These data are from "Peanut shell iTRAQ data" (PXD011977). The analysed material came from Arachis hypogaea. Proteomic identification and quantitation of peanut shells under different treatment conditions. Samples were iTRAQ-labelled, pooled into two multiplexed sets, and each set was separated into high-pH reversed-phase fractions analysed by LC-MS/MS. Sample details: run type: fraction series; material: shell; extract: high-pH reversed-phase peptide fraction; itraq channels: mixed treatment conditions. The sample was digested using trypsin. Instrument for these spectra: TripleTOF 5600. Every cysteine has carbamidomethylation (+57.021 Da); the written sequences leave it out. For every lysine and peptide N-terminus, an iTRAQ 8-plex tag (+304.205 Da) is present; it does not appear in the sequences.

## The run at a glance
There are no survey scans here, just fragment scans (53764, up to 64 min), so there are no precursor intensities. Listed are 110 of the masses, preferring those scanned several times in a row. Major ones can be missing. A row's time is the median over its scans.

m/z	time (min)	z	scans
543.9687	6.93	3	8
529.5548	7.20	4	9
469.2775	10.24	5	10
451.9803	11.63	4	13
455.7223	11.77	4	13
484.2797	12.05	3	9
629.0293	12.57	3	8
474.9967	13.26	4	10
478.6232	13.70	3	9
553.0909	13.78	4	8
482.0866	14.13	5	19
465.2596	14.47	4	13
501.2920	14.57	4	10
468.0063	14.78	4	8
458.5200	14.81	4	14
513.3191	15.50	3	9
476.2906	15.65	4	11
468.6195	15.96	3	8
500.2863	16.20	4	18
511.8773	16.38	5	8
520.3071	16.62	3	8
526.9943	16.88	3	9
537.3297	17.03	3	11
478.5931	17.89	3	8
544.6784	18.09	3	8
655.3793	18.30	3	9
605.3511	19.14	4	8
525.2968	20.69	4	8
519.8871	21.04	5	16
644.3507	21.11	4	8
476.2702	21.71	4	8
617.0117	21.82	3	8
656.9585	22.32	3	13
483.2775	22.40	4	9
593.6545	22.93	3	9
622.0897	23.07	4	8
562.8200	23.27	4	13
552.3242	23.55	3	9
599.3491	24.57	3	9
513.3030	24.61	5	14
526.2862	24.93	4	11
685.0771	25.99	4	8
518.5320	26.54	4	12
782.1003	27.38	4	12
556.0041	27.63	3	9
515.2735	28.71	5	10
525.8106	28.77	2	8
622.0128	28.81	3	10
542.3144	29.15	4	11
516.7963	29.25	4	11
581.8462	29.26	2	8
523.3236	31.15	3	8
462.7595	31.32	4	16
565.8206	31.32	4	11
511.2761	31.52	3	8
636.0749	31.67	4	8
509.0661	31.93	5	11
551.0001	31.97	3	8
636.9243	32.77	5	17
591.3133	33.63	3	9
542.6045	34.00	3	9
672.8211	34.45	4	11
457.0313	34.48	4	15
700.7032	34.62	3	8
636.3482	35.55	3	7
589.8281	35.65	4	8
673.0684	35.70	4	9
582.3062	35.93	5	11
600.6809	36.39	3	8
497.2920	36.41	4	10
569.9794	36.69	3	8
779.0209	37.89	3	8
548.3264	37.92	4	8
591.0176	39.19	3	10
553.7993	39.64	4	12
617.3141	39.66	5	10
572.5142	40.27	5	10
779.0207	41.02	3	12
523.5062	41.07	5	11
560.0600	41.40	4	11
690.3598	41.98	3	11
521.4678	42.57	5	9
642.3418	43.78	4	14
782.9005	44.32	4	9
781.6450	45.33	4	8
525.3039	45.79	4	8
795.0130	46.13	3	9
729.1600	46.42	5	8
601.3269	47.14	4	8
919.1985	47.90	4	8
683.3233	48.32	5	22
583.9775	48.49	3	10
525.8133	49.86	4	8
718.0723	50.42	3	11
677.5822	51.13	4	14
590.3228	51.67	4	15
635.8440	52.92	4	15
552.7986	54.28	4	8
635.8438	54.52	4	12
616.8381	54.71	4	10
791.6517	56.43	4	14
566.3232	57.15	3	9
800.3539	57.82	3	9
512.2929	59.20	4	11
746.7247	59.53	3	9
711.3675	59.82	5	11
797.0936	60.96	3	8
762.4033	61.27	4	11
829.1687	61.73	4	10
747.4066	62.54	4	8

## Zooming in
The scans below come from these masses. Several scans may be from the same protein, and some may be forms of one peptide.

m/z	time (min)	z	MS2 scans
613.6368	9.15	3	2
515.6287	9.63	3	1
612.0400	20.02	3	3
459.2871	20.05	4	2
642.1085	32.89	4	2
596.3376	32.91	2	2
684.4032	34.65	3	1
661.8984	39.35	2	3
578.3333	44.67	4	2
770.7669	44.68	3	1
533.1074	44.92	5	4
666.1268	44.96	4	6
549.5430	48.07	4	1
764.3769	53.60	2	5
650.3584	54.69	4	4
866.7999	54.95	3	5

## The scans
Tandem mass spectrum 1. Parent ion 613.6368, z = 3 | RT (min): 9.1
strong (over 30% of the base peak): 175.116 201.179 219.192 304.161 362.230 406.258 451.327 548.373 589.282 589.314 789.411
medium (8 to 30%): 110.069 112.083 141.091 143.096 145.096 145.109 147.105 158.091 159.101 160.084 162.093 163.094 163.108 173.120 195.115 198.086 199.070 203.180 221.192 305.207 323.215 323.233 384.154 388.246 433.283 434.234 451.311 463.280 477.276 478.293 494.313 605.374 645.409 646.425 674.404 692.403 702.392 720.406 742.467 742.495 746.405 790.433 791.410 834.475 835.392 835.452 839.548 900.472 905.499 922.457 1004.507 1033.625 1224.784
Marked peaks: 175.116 y1 | 304.161 y2 | 702.392 y6 | 789.411 y7 | 1004.507 y9 | 406.258 b1 | 922.457 b6 | 158.091 y1-NH3
Potential peptides:
1) TAQDDSQSIGLDER: 99%
Source protein: AT3G52170-like helix-turn-helix domain-containing protein (Ahy_B05g074301, A0A444YYF5)

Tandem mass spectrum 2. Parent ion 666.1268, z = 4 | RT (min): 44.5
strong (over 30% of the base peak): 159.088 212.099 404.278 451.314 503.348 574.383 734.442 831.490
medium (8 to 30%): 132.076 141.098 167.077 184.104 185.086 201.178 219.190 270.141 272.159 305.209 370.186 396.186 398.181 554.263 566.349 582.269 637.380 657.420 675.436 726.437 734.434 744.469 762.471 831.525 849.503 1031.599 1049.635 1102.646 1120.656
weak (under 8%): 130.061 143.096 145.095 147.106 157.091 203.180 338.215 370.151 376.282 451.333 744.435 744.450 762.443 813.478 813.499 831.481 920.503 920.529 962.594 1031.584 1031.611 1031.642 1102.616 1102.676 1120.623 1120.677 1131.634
Marked peaks: 451.314 y1 | 566.349 y2 | 637.380 y3 | 734.434 y4 | 920.503 y5 | 404.278 b1 | 503.348 b2 | 574.383 b3 | 675.436 b4 | 762.471 b5 | 849.503 b6 | 962.594 b7 | 1120.656 b9 | 762.443 y11-H2O^2+ | 1120.623 y19-H2O^2+ | 657.420 b4-H2O | 744.450 b5-H2O | 831.490 b6-H2O | 1031.599 b8-H2O | 1102.646 b9-H2O | 376.282 a1 | 272.159 internal VAT | 396.186 internal PSPN | 398.181 internal PNW | 582.269 internal PSPNW
Potential peptides:
1) VVATSSISAIIPSPNWPADK: 99%
Source protein: NAD-dependent epimerase/dehydratase domain-containing protein (Ahy_B01g051712, A0A445AMQ8)

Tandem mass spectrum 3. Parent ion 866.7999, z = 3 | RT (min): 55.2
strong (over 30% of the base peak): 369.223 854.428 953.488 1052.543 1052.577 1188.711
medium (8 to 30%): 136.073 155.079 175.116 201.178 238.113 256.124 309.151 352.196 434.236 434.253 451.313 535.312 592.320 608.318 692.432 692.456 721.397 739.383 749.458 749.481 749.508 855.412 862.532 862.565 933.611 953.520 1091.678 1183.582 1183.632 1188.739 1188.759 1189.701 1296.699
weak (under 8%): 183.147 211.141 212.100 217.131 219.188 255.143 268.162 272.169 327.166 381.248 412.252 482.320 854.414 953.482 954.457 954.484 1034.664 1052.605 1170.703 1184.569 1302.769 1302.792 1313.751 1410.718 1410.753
Marked peaks: 175.116 y1 | 272.169 y2 | 369.223 y3 | 692.456 y6 | 749.458 y7 | 862.565 y8 | 1091.678 y11 | 1188.711 y12 | 1302.769 y13 | 434.253 b1 | 535.312 b2 | 592.320 b3 | 739.383 b4 | 854.414 b5 | 953.488 b6 | 1052.543 b7 | 1183.582 b8 | 1296.699 b9 | 1410.718 b10 | 255.143 y2-NH3 | 352.196 y3-NH3 | 1170.703 y12-H2O | 155.079 internal PG | 183.147 internal PL-CO | 211.141 internal PL | 212.100 internal NP | 327.166 internal PGTA | 381.248 internal LGPL | 954.484 b6 13C
Potential peptides:
1) ETGFDVVMINPGTALGPLIPPR: 99%
Source protein: NAD-dependent epimerase/dehydratase domain-containing protein (Ahy_B01g051712, A0A445AMQ8)

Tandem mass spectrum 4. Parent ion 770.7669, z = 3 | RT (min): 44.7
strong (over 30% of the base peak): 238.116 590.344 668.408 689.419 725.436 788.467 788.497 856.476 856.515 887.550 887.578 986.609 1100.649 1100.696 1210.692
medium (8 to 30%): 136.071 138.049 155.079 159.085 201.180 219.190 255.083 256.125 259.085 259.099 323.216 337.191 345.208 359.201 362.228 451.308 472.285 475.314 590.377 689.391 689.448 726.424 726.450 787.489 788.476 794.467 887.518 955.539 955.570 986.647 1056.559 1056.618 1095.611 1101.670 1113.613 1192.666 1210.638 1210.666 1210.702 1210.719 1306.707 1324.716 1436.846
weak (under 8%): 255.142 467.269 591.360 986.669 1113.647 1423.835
Marked peaks: 359.201 y3 | 472.285 y4 | 668.408 y6 | 725.436 y7 | 856.476 y8 | 955.539 y9 | 1113.613 y11 | 1210.666 y12 | 1324.716 y13 | 362.228 b1 | 475.314 b2 | 590.344 b3 | 689.419 b4 | 788.476 b5 | 887.550 b6 | 986.609 b7 | 1100.649 b8 | 255.142 y2-NH3 | 1095.611 y11-H2O | 1192.666 y12-H2O | 1306.707 y13-H2O | 1436.846 b12-H2O
Potential peptides:
1) GLDVVVVNPGTVMGPVISPR: 99%
Source protein: a variant or close relative of NAD-dependent epimerase/dehydratase domain-containing protein (Ahy_B01g051712, A0A445AMQ8)

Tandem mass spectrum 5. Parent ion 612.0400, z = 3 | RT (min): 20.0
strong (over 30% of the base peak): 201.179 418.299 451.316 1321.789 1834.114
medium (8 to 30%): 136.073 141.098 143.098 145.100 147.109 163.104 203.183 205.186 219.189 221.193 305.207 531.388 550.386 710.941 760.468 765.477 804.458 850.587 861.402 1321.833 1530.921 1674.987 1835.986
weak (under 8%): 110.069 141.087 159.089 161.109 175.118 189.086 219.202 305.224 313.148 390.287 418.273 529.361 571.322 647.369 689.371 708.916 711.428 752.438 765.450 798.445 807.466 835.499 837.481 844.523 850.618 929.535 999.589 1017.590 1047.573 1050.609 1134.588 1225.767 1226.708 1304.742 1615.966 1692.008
Marked peaks: 451.316 y1 | 1050.609 y6 | 708.916 y9^2+ | 418.299 b1 | 531.388 b2 | 807.466 y4-H2O | 1834.114 parent
Potential peptides:
1) LIPRPQSWTK: 90%
Source protein: Serine carboxypeptidase-like (Ahy_A02g007121, A0A445EBI8)

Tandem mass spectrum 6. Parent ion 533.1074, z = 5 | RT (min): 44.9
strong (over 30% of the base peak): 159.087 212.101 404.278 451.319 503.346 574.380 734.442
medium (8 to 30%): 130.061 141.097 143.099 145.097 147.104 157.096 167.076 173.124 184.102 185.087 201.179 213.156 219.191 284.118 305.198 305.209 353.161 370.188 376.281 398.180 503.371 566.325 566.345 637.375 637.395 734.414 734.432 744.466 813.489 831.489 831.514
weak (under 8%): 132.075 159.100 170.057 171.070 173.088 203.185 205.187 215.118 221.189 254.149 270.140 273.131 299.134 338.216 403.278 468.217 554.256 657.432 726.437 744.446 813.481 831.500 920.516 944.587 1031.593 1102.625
The same neutral mass as scan 2, at another charge and at about the same time. The peaks in common include that scan's b1, b2, b3, y1, y2, y3, y4 and y5.
Marked peaks: 451.319 y1 | 566.345 y2 | 637.375 y3 | 734.432 y4 | 920.516 y5 | 404.278 b1 | 503.346 b2 | 574.380 b3 | 657.432 b4-H2O | 744.446 b5-H2O | 831.489 b6-H2O | 944.587 b7-H2O | 1031.593 b8-H2O | 1102.625 b9-H2O | 376.281 a1 | 299.134 internal SPN | 398.180 internal PNW | 305.209 intact tag
Potential peptides:
1) VVATSSISAIIPSPNWPADK: 90%
Source protein: NAD-dependent epimerase/dehydratase domain-containing protein (Ahy_B01g051712, A0A445AMQ8)

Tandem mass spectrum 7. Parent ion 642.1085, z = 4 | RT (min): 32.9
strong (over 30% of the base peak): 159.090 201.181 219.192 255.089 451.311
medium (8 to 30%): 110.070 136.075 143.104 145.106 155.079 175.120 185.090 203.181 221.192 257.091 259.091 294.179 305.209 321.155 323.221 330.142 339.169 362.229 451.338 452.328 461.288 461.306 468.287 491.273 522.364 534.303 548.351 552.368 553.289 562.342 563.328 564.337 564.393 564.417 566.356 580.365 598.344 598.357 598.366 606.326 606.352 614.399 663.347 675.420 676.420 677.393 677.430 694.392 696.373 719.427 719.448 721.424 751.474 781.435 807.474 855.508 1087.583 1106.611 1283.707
Marked peaks: 451.311 y1 | 564.393 y2 | 362.229 b1 | 461.306 b2 | 598.366 b3 | 855.508 b6 | 468.287 y5-NH3^2+ | 1087.583 b8-H2O | 110.070 imm H | 136.075 imm Y | 159.090 imm W | 305.209 intact tag
Potential peptides:
1) GVHLSGYSPLGSPGTTWLK: 90%
Source protein: NADP-dependent oxidoreductase domain-containing protein (Ahy_B02g060777, A0A445AJA8)

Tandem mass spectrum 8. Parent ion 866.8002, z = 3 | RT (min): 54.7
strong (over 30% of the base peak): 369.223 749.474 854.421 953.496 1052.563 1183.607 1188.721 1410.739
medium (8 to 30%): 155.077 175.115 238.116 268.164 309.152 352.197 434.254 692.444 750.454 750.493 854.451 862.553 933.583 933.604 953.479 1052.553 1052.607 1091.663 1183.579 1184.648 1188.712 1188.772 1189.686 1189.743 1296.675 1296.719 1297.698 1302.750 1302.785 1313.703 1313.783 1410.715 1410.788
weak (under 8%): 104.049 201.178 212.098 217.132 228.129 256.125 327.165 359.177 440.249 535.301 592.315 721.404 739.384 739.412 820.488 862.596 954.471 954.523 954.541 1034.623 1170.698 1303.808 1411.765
The same precursor as scan 3. Recurring here: that scan's y1, y3, y6, y7, y8, y11, y12 and y13.
Marked peaks: 175.115 y1 | 369.223 y3 | 692.444 y6 | 749.474 y7 | 862.553 y8 | 933.583 y9 | 1034.623 y10 | 1091.663 y11 | 1188.712 y12 | 1302.750 y13 | 434.254 b1 | 535.301 b2 | 592.315 b3 | 739.384 b4 | 854.421 b5 | 953.496 b6 | 1052.553 b7 | 1183.607 b8 | 1296.675 b9 | 1410.715 b10 | 352.197 y3-NH3 | 1170.698 y12-H2O | 268.164 internal LGP | 327.165 internal PGTA | 440.249 internal PGTAL
Potential peptides:
1) ETGFDVVMINPGTALGPLIPPR: 99%
Source protein: NAD-dependent epimerase/dehydratase domain-containing protein (Ahy_B01g051712, A0A445AMQ8)

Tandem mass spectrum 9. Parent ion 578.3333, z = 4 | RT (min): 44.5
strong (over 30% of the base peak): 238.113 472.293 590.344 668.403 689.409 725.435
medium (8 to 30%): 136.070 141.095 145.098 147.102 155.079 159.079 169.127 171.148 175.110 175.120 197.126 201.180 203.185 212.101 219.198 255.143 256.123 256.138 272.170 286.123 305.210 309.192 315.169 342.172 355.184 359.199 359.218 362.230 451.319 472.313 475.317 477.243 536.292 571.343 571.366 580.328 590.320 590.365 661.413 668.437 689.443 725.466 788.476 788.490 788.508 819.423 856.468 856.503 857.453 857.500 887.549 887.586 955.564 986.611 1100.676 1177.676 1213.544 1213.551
Same neutral mass as scan 4, at another charge and at about the same time. The peaks in common include that scan's b5, b6, b7, y3, y4, y6, y7 and y8.
Marked peaks: 175.120 y1 | 272.170 y2 | 359.199 y3 | 472.293 y4 | 571.366 y5 | 668.403 y6 | 725.435 y7 | 856.468 y8 | 362.230 b1 | 475.317 b2 | 590.344 b3 | 689.409 b4 | 788.476 b5 | 887.549 b6 | 986.611 b7 | 1100.676 b8 | 255.143 y2-NH3 | 342.172 y3-NH3 | 661.413 a4 | 212.101 internal NP | 286.123 internal MGP | 305.210 intact tag
Potential peptides:
1) GLDVVVVNPGTVMGPVISPR: 99%
Source protein: a variant or close relative of NAD-dependent epimerase/dehydratase domain-containing protein (Ahy_B01g051712, A0A445AMQ8)

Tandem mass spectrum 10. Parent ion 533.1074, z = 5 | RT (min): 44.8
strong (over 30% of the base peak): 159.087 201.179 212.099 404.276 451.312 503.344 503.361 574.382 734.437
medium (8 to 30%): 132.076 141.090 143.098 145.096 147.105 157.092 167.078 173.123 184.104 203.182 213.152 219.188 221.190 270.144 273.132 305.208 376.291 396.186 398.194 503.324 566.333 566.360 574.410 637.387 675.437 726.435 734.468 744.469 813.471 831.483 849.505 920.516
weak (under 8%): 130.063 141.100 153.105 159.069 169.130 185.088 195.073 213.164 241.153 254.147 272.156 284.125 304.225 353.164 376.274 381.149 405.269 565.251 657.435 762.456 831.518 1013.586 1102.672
The same precursor as scan 6 and at about the same time. Shared peaks include scan 6's b1, b2, b3, y1, y3, y4 and y5.
Marked peaks: 451.312 y1 | 637.387 y3 | 734.437 y4 | 920.516 y5 | 404.276 b1 | 503.344 b2 | 574.382 b3 | 675.437 b4 | 762.456 b5 | 849.505 b6 | 657.435 b4-H2O | 744.469 b5-H2O | 831.483 b6-H2O | 376.291 a1 | 734.468 a5 | 284.125 internal PAD | 396.186 internal PSPN
Potential peptides:
1) VVATSSISAIIPSPNWPADK: 99%
Source protein: NAD-dependent epimerase/dehydratase domain-containing protein (Ahy_B01g051712, A0A445AMQ8)

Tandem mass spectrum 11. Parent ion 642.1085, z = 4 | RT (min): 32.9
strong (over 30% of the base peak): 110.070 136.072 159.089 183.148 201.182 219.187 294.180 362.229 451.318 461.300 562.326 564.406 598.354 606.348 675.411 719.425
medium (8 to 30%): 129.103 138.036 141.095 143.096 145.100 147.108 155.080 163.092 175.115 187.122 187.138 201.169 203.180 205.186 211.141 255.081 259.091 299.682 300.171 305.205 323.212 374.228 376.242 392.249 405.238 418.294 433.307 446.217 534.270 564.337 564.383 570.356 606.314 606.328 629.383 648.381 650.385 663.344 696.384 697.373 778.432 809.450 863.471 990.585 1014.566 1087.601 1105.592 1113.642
Same precursor as scan 7 and at about the same time. Recurring here: scan 7's b1, b2, b3, y1 and y2.
Marked peaks: 451.318 y1 | 564.406 y2 | 362.229 b1 | 461.300 b2 | 598.354 b3 | 299.682 b3^2+ | 1105.592 b8 | 1087.601 b8-H2O | 433.307 a2 | 570.356 a3 | 110.070 imm H | 136.072 imm Y | 159.089 imm W
Potential peptides:
1) GVHLSGYSPLGSPGTTWLK: 90%
Source protein: NADP-dependent oxidoreductase domain-containing protein (Ahy_B02g060777, A0A445AJA8)

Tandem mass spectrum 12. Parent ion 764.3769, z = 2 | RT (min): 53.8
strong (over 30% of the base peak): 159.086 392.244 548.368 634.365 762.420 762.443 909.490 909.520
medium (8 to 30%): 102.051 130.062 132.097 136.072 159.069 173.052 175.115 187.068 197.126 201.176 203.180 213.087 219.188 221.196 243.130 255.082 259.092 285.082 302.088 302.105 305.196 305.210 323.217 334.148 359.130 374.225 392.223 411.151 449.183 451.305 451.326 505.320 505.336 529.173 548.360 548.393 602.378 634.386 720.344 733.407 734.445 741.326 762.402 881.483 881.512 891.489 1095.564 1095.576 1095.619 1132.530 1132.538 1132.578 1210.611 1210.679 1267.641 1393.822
Marked peaks: 392.244 b1 | 505.336 b2 | 634.365 b3 | 762.420 b4 | 909.490 b5 | 1095.576 b6 | 1210.611 b7 | 1267.641 b8 | 243.130 y2-H2O | 891.489 b5-H2O | 449.183 internal FWD | 305.210 intact tag
Potential peptides:
1) SLEQFWDGEI: 99%
Source protein: NADP-dependent oxidoreductase domain-containing protein (Ahy_B02g060777, A0A445AJA8)

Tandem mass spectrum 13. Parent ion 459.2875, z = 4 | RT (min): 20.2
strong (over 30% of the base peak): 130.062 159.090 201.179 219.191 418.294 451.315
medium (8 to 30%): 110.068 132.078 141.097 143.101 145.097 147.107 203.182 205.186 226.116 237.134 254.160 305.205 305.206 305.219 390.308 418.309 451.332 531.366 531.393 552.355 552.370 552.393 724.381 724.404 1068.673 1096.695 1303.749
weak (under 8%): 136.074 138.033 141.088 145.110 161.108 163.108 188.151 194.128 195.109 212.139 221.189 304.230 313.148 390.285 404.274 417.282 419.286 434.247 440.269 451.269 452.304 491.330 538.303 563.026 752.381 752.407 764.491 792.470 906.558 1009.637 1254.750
Marked peaks: 451.315 y1 | 552.370 y2 | 1303.749 y8 | 418.294 b1 | 1009.637 b6 | 1096.695 b7 | 390.308 a1 | 313.148 internal PQS | 752.381 internal PRPQSW | 159.090 imm W
Potential peptides:
1) LIPRPQSWTK: 99%
Source protein: Serine carboxypeptidase-like (Ahy_A02g007121, A0A445EBI8)

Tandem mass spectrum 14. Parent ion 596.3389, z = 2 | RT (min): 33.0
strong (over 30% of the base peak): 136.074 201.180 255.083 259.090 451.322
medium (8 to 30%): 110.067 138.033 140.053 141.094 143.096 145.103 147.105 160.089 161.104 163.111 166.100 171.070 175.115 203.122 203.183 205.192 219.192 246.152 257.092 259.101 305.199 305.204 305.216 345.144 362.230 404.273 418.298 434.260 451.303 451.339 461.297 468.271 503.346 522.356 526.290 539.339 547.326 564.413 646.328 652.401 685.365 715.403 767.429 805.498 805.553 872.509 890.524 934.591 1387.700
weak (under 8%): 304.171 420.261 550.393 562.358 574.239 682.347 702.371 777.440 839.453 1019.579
Marked peaks: -
Potential peptides: unknown

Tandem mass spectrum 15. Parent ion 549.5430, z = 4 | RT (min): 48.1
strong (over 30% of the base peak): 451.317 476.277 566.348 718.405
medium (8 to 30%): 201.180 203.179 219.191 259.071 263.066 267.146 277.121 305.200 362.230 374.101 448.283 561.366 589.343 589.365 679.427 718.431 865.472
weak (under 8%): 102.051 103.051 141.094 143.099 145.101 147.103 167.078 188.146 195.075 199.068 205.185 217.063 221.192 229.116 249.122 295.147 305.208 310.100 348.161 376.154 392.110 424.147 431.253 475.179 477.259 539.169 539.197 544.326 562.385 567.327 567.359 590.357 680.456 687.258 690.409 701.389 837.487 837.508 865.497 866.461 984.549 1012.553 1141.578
Marked peaks: 451.317 y1 | 566.348 y2 | 679.427 y3 | 362.230 b1 | 476.277 b2 | 589.365 b3 | 718.405 b4 | 865.472 b5 | 1012.553 b6 | 1141.578 b7 | 701.389 b4-NH3 | 448.283 a2 | 561.366 a3 | 690.409 a4 | 984.549 a6 | 229.116 internal DL | 249.122 internal EF-CO | 277.121 internal EF | 374.101 internal EM[+15.9949]D-H2O | 376.154 internal M[+15.9949]DL | 392.110 internal EM[+15.9949]D
Potential peptides:
1) GNLEFFEM[+15.9949]DLLDK: 99%
Source protein: NAD-dependent epimerase/dehydratase domain-containing protein (Ahy_B01g051712, A0A445AMQ8)

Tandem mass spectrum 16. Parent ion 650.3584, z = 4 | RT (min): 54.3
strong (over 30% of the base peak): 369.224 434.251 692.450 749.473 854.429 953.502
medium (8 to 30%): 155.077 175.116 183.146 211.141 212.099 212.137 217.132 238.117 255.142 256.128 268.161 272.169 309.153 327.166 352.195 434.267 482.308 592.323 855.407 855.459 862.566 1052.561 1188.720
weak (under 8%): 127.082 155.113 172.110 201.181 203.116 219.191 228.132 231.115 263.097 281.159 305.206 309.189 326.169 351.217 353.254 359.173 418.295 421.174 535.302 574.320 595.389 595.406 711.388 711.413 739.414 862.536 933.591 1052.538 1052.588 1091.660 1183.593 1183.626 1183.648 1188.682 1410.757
Same neutral mass as scan 8, in a different charge state and at about the same time. The peaks in common include scan 8's y1, y3, y6, y7, y8, y9, y11 and y12.
Marked peaks: 175.116 y1 | 272.169 y2 | 369.224 y3 | 482.308 y4 | 595.389 y5 | 692.450 y6 | 749.473 y7 | 862.536 y8 | 933.591 y9 | 1091.660 y11 | 1188.720 y12 | 434.251 b1 | 535.302 b2 | 592.323 b3 | 854.429 b5 | 953.502 b6 | 1052.561 b7 | 1183.593 b8 | 255.142 y2-NH3 | 352.195 y3-NH3 | 574.320 b3-H2O | 228.132 internal IN | 231.115 internal VM | 238.117 internal PGT-H2O | 256.128 internal PGT | 327.166 internal PGTA | 359.173 internal MIN | 421.174 internal TGFD
Potential peptides:
1) ETGFDVVMINPGTALGPLIPPR: 99%
Source protein: NAD-dependent epimerase/dehydratase domain-containing protein (Ahy_B01g051712, A0A445AMQ8)

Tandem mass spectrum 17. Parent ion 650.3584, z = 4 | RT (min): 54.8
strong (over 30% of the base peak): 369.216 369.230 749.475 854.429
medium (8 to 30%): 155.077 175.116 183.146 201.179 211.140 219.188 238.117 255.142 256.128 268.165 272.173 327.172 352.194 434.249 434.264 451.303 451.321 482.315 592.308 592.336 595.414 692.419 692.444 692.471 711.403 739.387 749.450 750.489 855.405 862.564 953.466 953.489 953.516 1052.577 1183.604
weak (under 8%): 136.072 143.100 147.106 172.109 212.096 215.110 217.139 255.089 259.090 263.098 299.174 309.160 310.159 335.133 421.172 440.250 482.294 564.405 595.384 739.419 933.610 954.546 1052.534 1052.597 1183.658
Same precursor as scan 16. The peaks in common include that scan's y1, y2, y3, y4, y5, y6, y7 and y9.
Marked peaks: 175.116 y1 | 272.173 y2 | 369.230 y3 | 482.315 y4 | 595.384 y5 | 692.444 y6 | 749.475 y7 | 862.564 y8 | 933.610 y9 | 434.249 b1 | 592.336 b3 | 739.387 b4 | 854.429 b5 | 953.489 b6 | 1052.577 b7 | 1183.604 b8 | 255.142 y2-NH3 | 352.194 y3-NH3 | 711.403 a4 | 268.165 internal LGP | 421.172 internal TGFD | 440.250 internal PGTAL
Potential peptides:
1) ETGFDVVMINPGTALGPLIPPR: 99%
Source protein: NAD-dependent epimerase/dehydratase domain-containing protein (Ahy_B01g051712, A0A445AMQ8)

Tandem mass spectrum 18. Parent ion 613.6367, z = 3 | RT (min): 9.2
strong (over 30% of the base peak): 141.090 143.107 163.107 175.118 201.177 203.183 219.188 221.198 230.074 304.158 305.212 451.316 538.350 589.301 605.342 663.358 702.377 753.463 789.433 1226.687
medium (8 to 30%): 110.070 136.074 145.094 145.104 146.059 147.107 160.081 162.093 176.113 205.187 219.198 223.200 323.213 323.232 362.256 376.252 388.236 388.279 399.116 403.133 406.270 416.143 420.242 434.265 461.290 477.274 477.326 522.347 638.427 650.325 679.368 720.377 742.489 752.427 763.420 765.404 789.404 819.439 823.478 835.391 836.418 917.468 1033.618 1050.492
Same precursor as scan 1 and at about the same time. Recurring here: that scan's y1, y2, y6 and y7.
Marked peaks: 175.118 y1 | 304.158 y2 | 589.301 y5 | 702.377 y6 | 789.404 y7 | 917.468 y8 | 605.342 b3 | 720.377 b4 | 835.391 b5 | 1050.492 b7 | 305.212 intact tag
Potential peptides:
1) TAQDDSQSIGLDER: 90%
Source protein: AT3G52170-like helix-turn-helix domain-containing protein (Ahy_B05g074301, A0A444YYF5)

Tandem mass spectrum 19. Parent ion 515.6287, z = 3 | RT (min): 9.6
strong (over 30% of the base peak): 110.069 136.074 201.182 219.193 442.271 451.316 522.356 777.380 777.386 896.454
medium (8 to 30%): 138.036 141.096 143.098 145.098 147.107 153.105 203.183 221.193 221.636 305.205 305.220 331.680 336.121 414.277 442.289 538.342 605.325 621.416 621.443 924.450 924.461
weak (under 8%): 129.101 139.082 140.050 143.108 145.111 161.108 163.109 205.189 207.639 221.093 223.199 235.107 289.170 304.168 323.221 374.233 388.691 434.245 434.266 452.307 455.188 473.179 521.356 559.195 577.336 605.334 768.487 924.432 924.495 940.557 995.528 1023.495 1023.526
Marked peaks: 451.316 y1 | 522.356 y2 | 621.416 y3 | 768.487 y4 | 940.557 y6 | 442.271 b1 | 221.636 b1^2+ | 605.334 b2 | 331.680 b3^2+ | 777.386 b4 | 924.450 b5 | 1023.526 b6 | 414.277 a1 | 577.336 a2 | 896.454 a5 | 995.528 a6 | 221.093 internal YG | 336.121 internal YGD | 110.069 imm H | 136.074 imm Y
Potential peptides:
1) HYGDFVAK: 99%
Source protein: NAD-dependent epimerase/dehydratase domain-containing protein (Ahy_B01g051712, A0A445AMQ8)

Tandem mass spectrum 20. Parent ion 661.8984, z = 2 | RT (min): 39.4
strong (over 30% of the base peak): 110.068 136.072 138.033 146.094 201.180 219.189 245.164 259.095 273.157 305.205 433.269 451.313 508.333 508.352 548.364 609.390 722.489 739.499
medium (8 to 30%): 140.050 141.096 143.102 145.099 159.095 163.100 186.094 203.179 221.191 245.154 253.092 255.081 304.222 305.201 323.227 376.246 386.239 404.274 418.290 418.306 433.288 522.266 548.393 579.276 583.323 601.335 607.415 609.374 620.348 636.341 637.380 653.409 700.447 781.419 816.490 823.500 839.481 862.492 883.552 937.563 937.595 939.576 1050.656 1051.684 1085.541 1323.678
Marked peaks: -
Potential peptides: not identified

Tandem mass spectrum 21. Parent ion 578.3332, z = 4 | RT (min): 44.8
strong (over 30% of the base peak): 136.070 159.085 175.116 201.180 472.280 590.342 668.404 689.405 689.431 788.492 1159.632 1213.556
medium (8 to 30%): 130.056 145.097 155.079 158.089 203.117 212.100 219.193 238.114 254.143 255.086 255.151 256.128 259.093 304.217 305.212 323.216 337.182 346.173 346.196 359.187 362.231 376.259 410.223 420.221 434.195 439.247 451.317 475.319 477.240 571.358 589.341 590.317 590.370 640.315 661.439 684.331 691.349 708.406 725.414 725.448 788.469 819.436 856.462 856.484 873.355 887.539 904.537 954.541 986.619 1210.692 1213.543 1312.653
The same precursor as scan 9 and at about the same time. Shared peaks include scan 9's b4, b5, b6, b7, y1, y5, y6 and y8.
Marked peaks: 175.116 y1 | 472.280 y4 | 571.358 y5 | 668.404 y6 | 725.414 y7 | 856.462 y8 | 362.231 b1 | 475.319 b2 | 590.342 b3 | 689.405 b4 | 788.492 b5 | 887.539 b6 | 986.619 b7 | 158.089 y1-NH3 | 708.406 y7-NH3 | 420.221 y8-NH3^2+ | 238.114 internal PGT-H2O | 256.128 internal PGT | 305.212 intact tag
Potential peptides:
1) GLDVVVVNPGTVMGPVISPR: 99%
Source protein: a variant or close relative of NAD-dependent epimerase/dehydratase domain-containing protein (Ahy_B01g051712, A0A445AMQ8)

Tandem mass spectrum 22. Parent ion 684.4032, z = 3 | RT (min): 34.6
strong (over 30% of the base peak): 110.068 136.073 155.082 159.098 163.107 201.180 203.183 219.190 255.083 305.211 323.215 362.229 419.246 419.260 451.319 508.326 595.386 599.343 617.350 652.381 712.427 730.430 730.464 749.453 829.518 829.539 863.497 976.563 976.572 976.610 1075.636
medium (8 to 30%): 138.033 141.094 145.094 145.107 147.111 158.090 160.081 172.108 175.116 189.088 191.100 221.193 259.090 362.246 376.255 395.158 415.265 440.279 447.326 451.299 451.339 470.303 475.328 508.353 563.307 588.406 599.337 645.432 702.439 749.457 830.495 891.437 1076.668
Marked peaks: 451.319 y1 | 652.381 y4 | 749.453 y5 | 863.497 y7 | 419.260 b1 | 617.350 b3 | 730.430 b4 | 829.518 b5 | 976.572 b6 | 1075.636 b7 | 599.343 b3-H2O | 712.427 b4-H2O | 305.211 intact tag
Potential peptides:
1) NPTIVFVLGGPGSGK: 99%
Source protein: UMP-CMP kinase (Ahy_B09g095530, A0A444XF69)

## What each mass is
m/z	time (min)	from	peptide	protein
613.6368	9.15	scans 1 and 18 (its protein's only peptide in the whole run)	TAQDDSQSIGLDER	AT3G52170-like helix-turn-helix domain-containing protein (A0A444YYF5) (rests on one peptide)
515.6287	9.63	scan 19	HYGDFVAK	NAD-dependent epimerase/dehydratase domain-containing protein (A0A445AMQ8)
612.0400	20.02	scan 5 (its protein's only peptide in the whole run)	LIPRPQSWTK	Serine carboxypeptidase-like (A0A445EBI8) (rests on one peptide)
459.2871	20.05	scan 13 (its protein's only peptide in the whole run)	LIPRPQSWTK	Serine carboxypeptidase-like (A0A445EBI8) (rests on one peptide)
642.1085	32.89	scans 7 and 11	GVHLSGYSPLGSPGTTWLK	NADP-dependent oxidoreductase domain-containing protein (A0A445AJA8)
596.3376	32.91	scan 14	unknown	-
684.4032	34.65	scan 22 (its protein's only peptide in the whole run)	NPTIVFVLGGPGSGK	UMP-CMP kinase (A0A444XF69) (rests on one peptide)
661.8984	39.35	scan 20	unknown	-
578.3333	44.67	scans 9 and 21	GLDVVVVNPGTVMGPVISPR	a variant or close relative of NAD-dependent epimerase/dehydratase domain-containing protein (A0A445AMQ8)
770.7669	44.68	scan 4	GLDVVVVNPGTVMGPVISPR	a variant or close relative of NAD-dependent epimerase/dehydratase domain-containing protein (A0A445AMQ8)
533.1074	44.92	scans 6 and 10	VVATSSISAIIPSPNWPADK	NAD-dependent epimerase/dehydratase domain-containing protein (A0A445AMQ8)
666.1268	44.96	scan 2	VVATSSISAIIPSPNWPADK	NAD-dependent epimerase/dehydratase domain-containing protein (A0A445AMQ8)
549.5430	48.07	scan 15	GNLEFFEM[+15.9949]DLLDK	NAD-dependent epimerase/dehydratase domain-containing protein (A0A445AMQ8)
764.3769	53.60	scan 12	SLEQFWDGEI	NADP-dependent oxidoreductase domain-containing protein (A0A445AJA8)
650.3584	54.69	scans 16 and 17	ETGFDVVMINPGTALGPLIPPR	NAD-dependent epimerase/dehydratase domain-containing protein (A0A445AMQ8)
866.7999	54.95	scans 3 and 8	ETGFDVVMINPGTALGPLIPPR	NAD-dependent epimerase/dehydratase domain-containing protein (A0A445AMQ8)

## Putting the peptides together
- Scans 2, 3, 4, 6, 8, 9, 10, 15, 16, 17, 19 and 21: 5 peptides of NAD-dependent epimerase/dehydratase domain-containing protein (Ahy_B01g051712, A0A445AMQ8) or of its close relatives.
- Scans 7, 11 and 12: 2 peptides of NADP-dependent oxidoreductase domain-containing protein (Ahy_B02g060777, A0A445AJA8). These scans cover residues 218-236 and 324-333 of its 333 residues.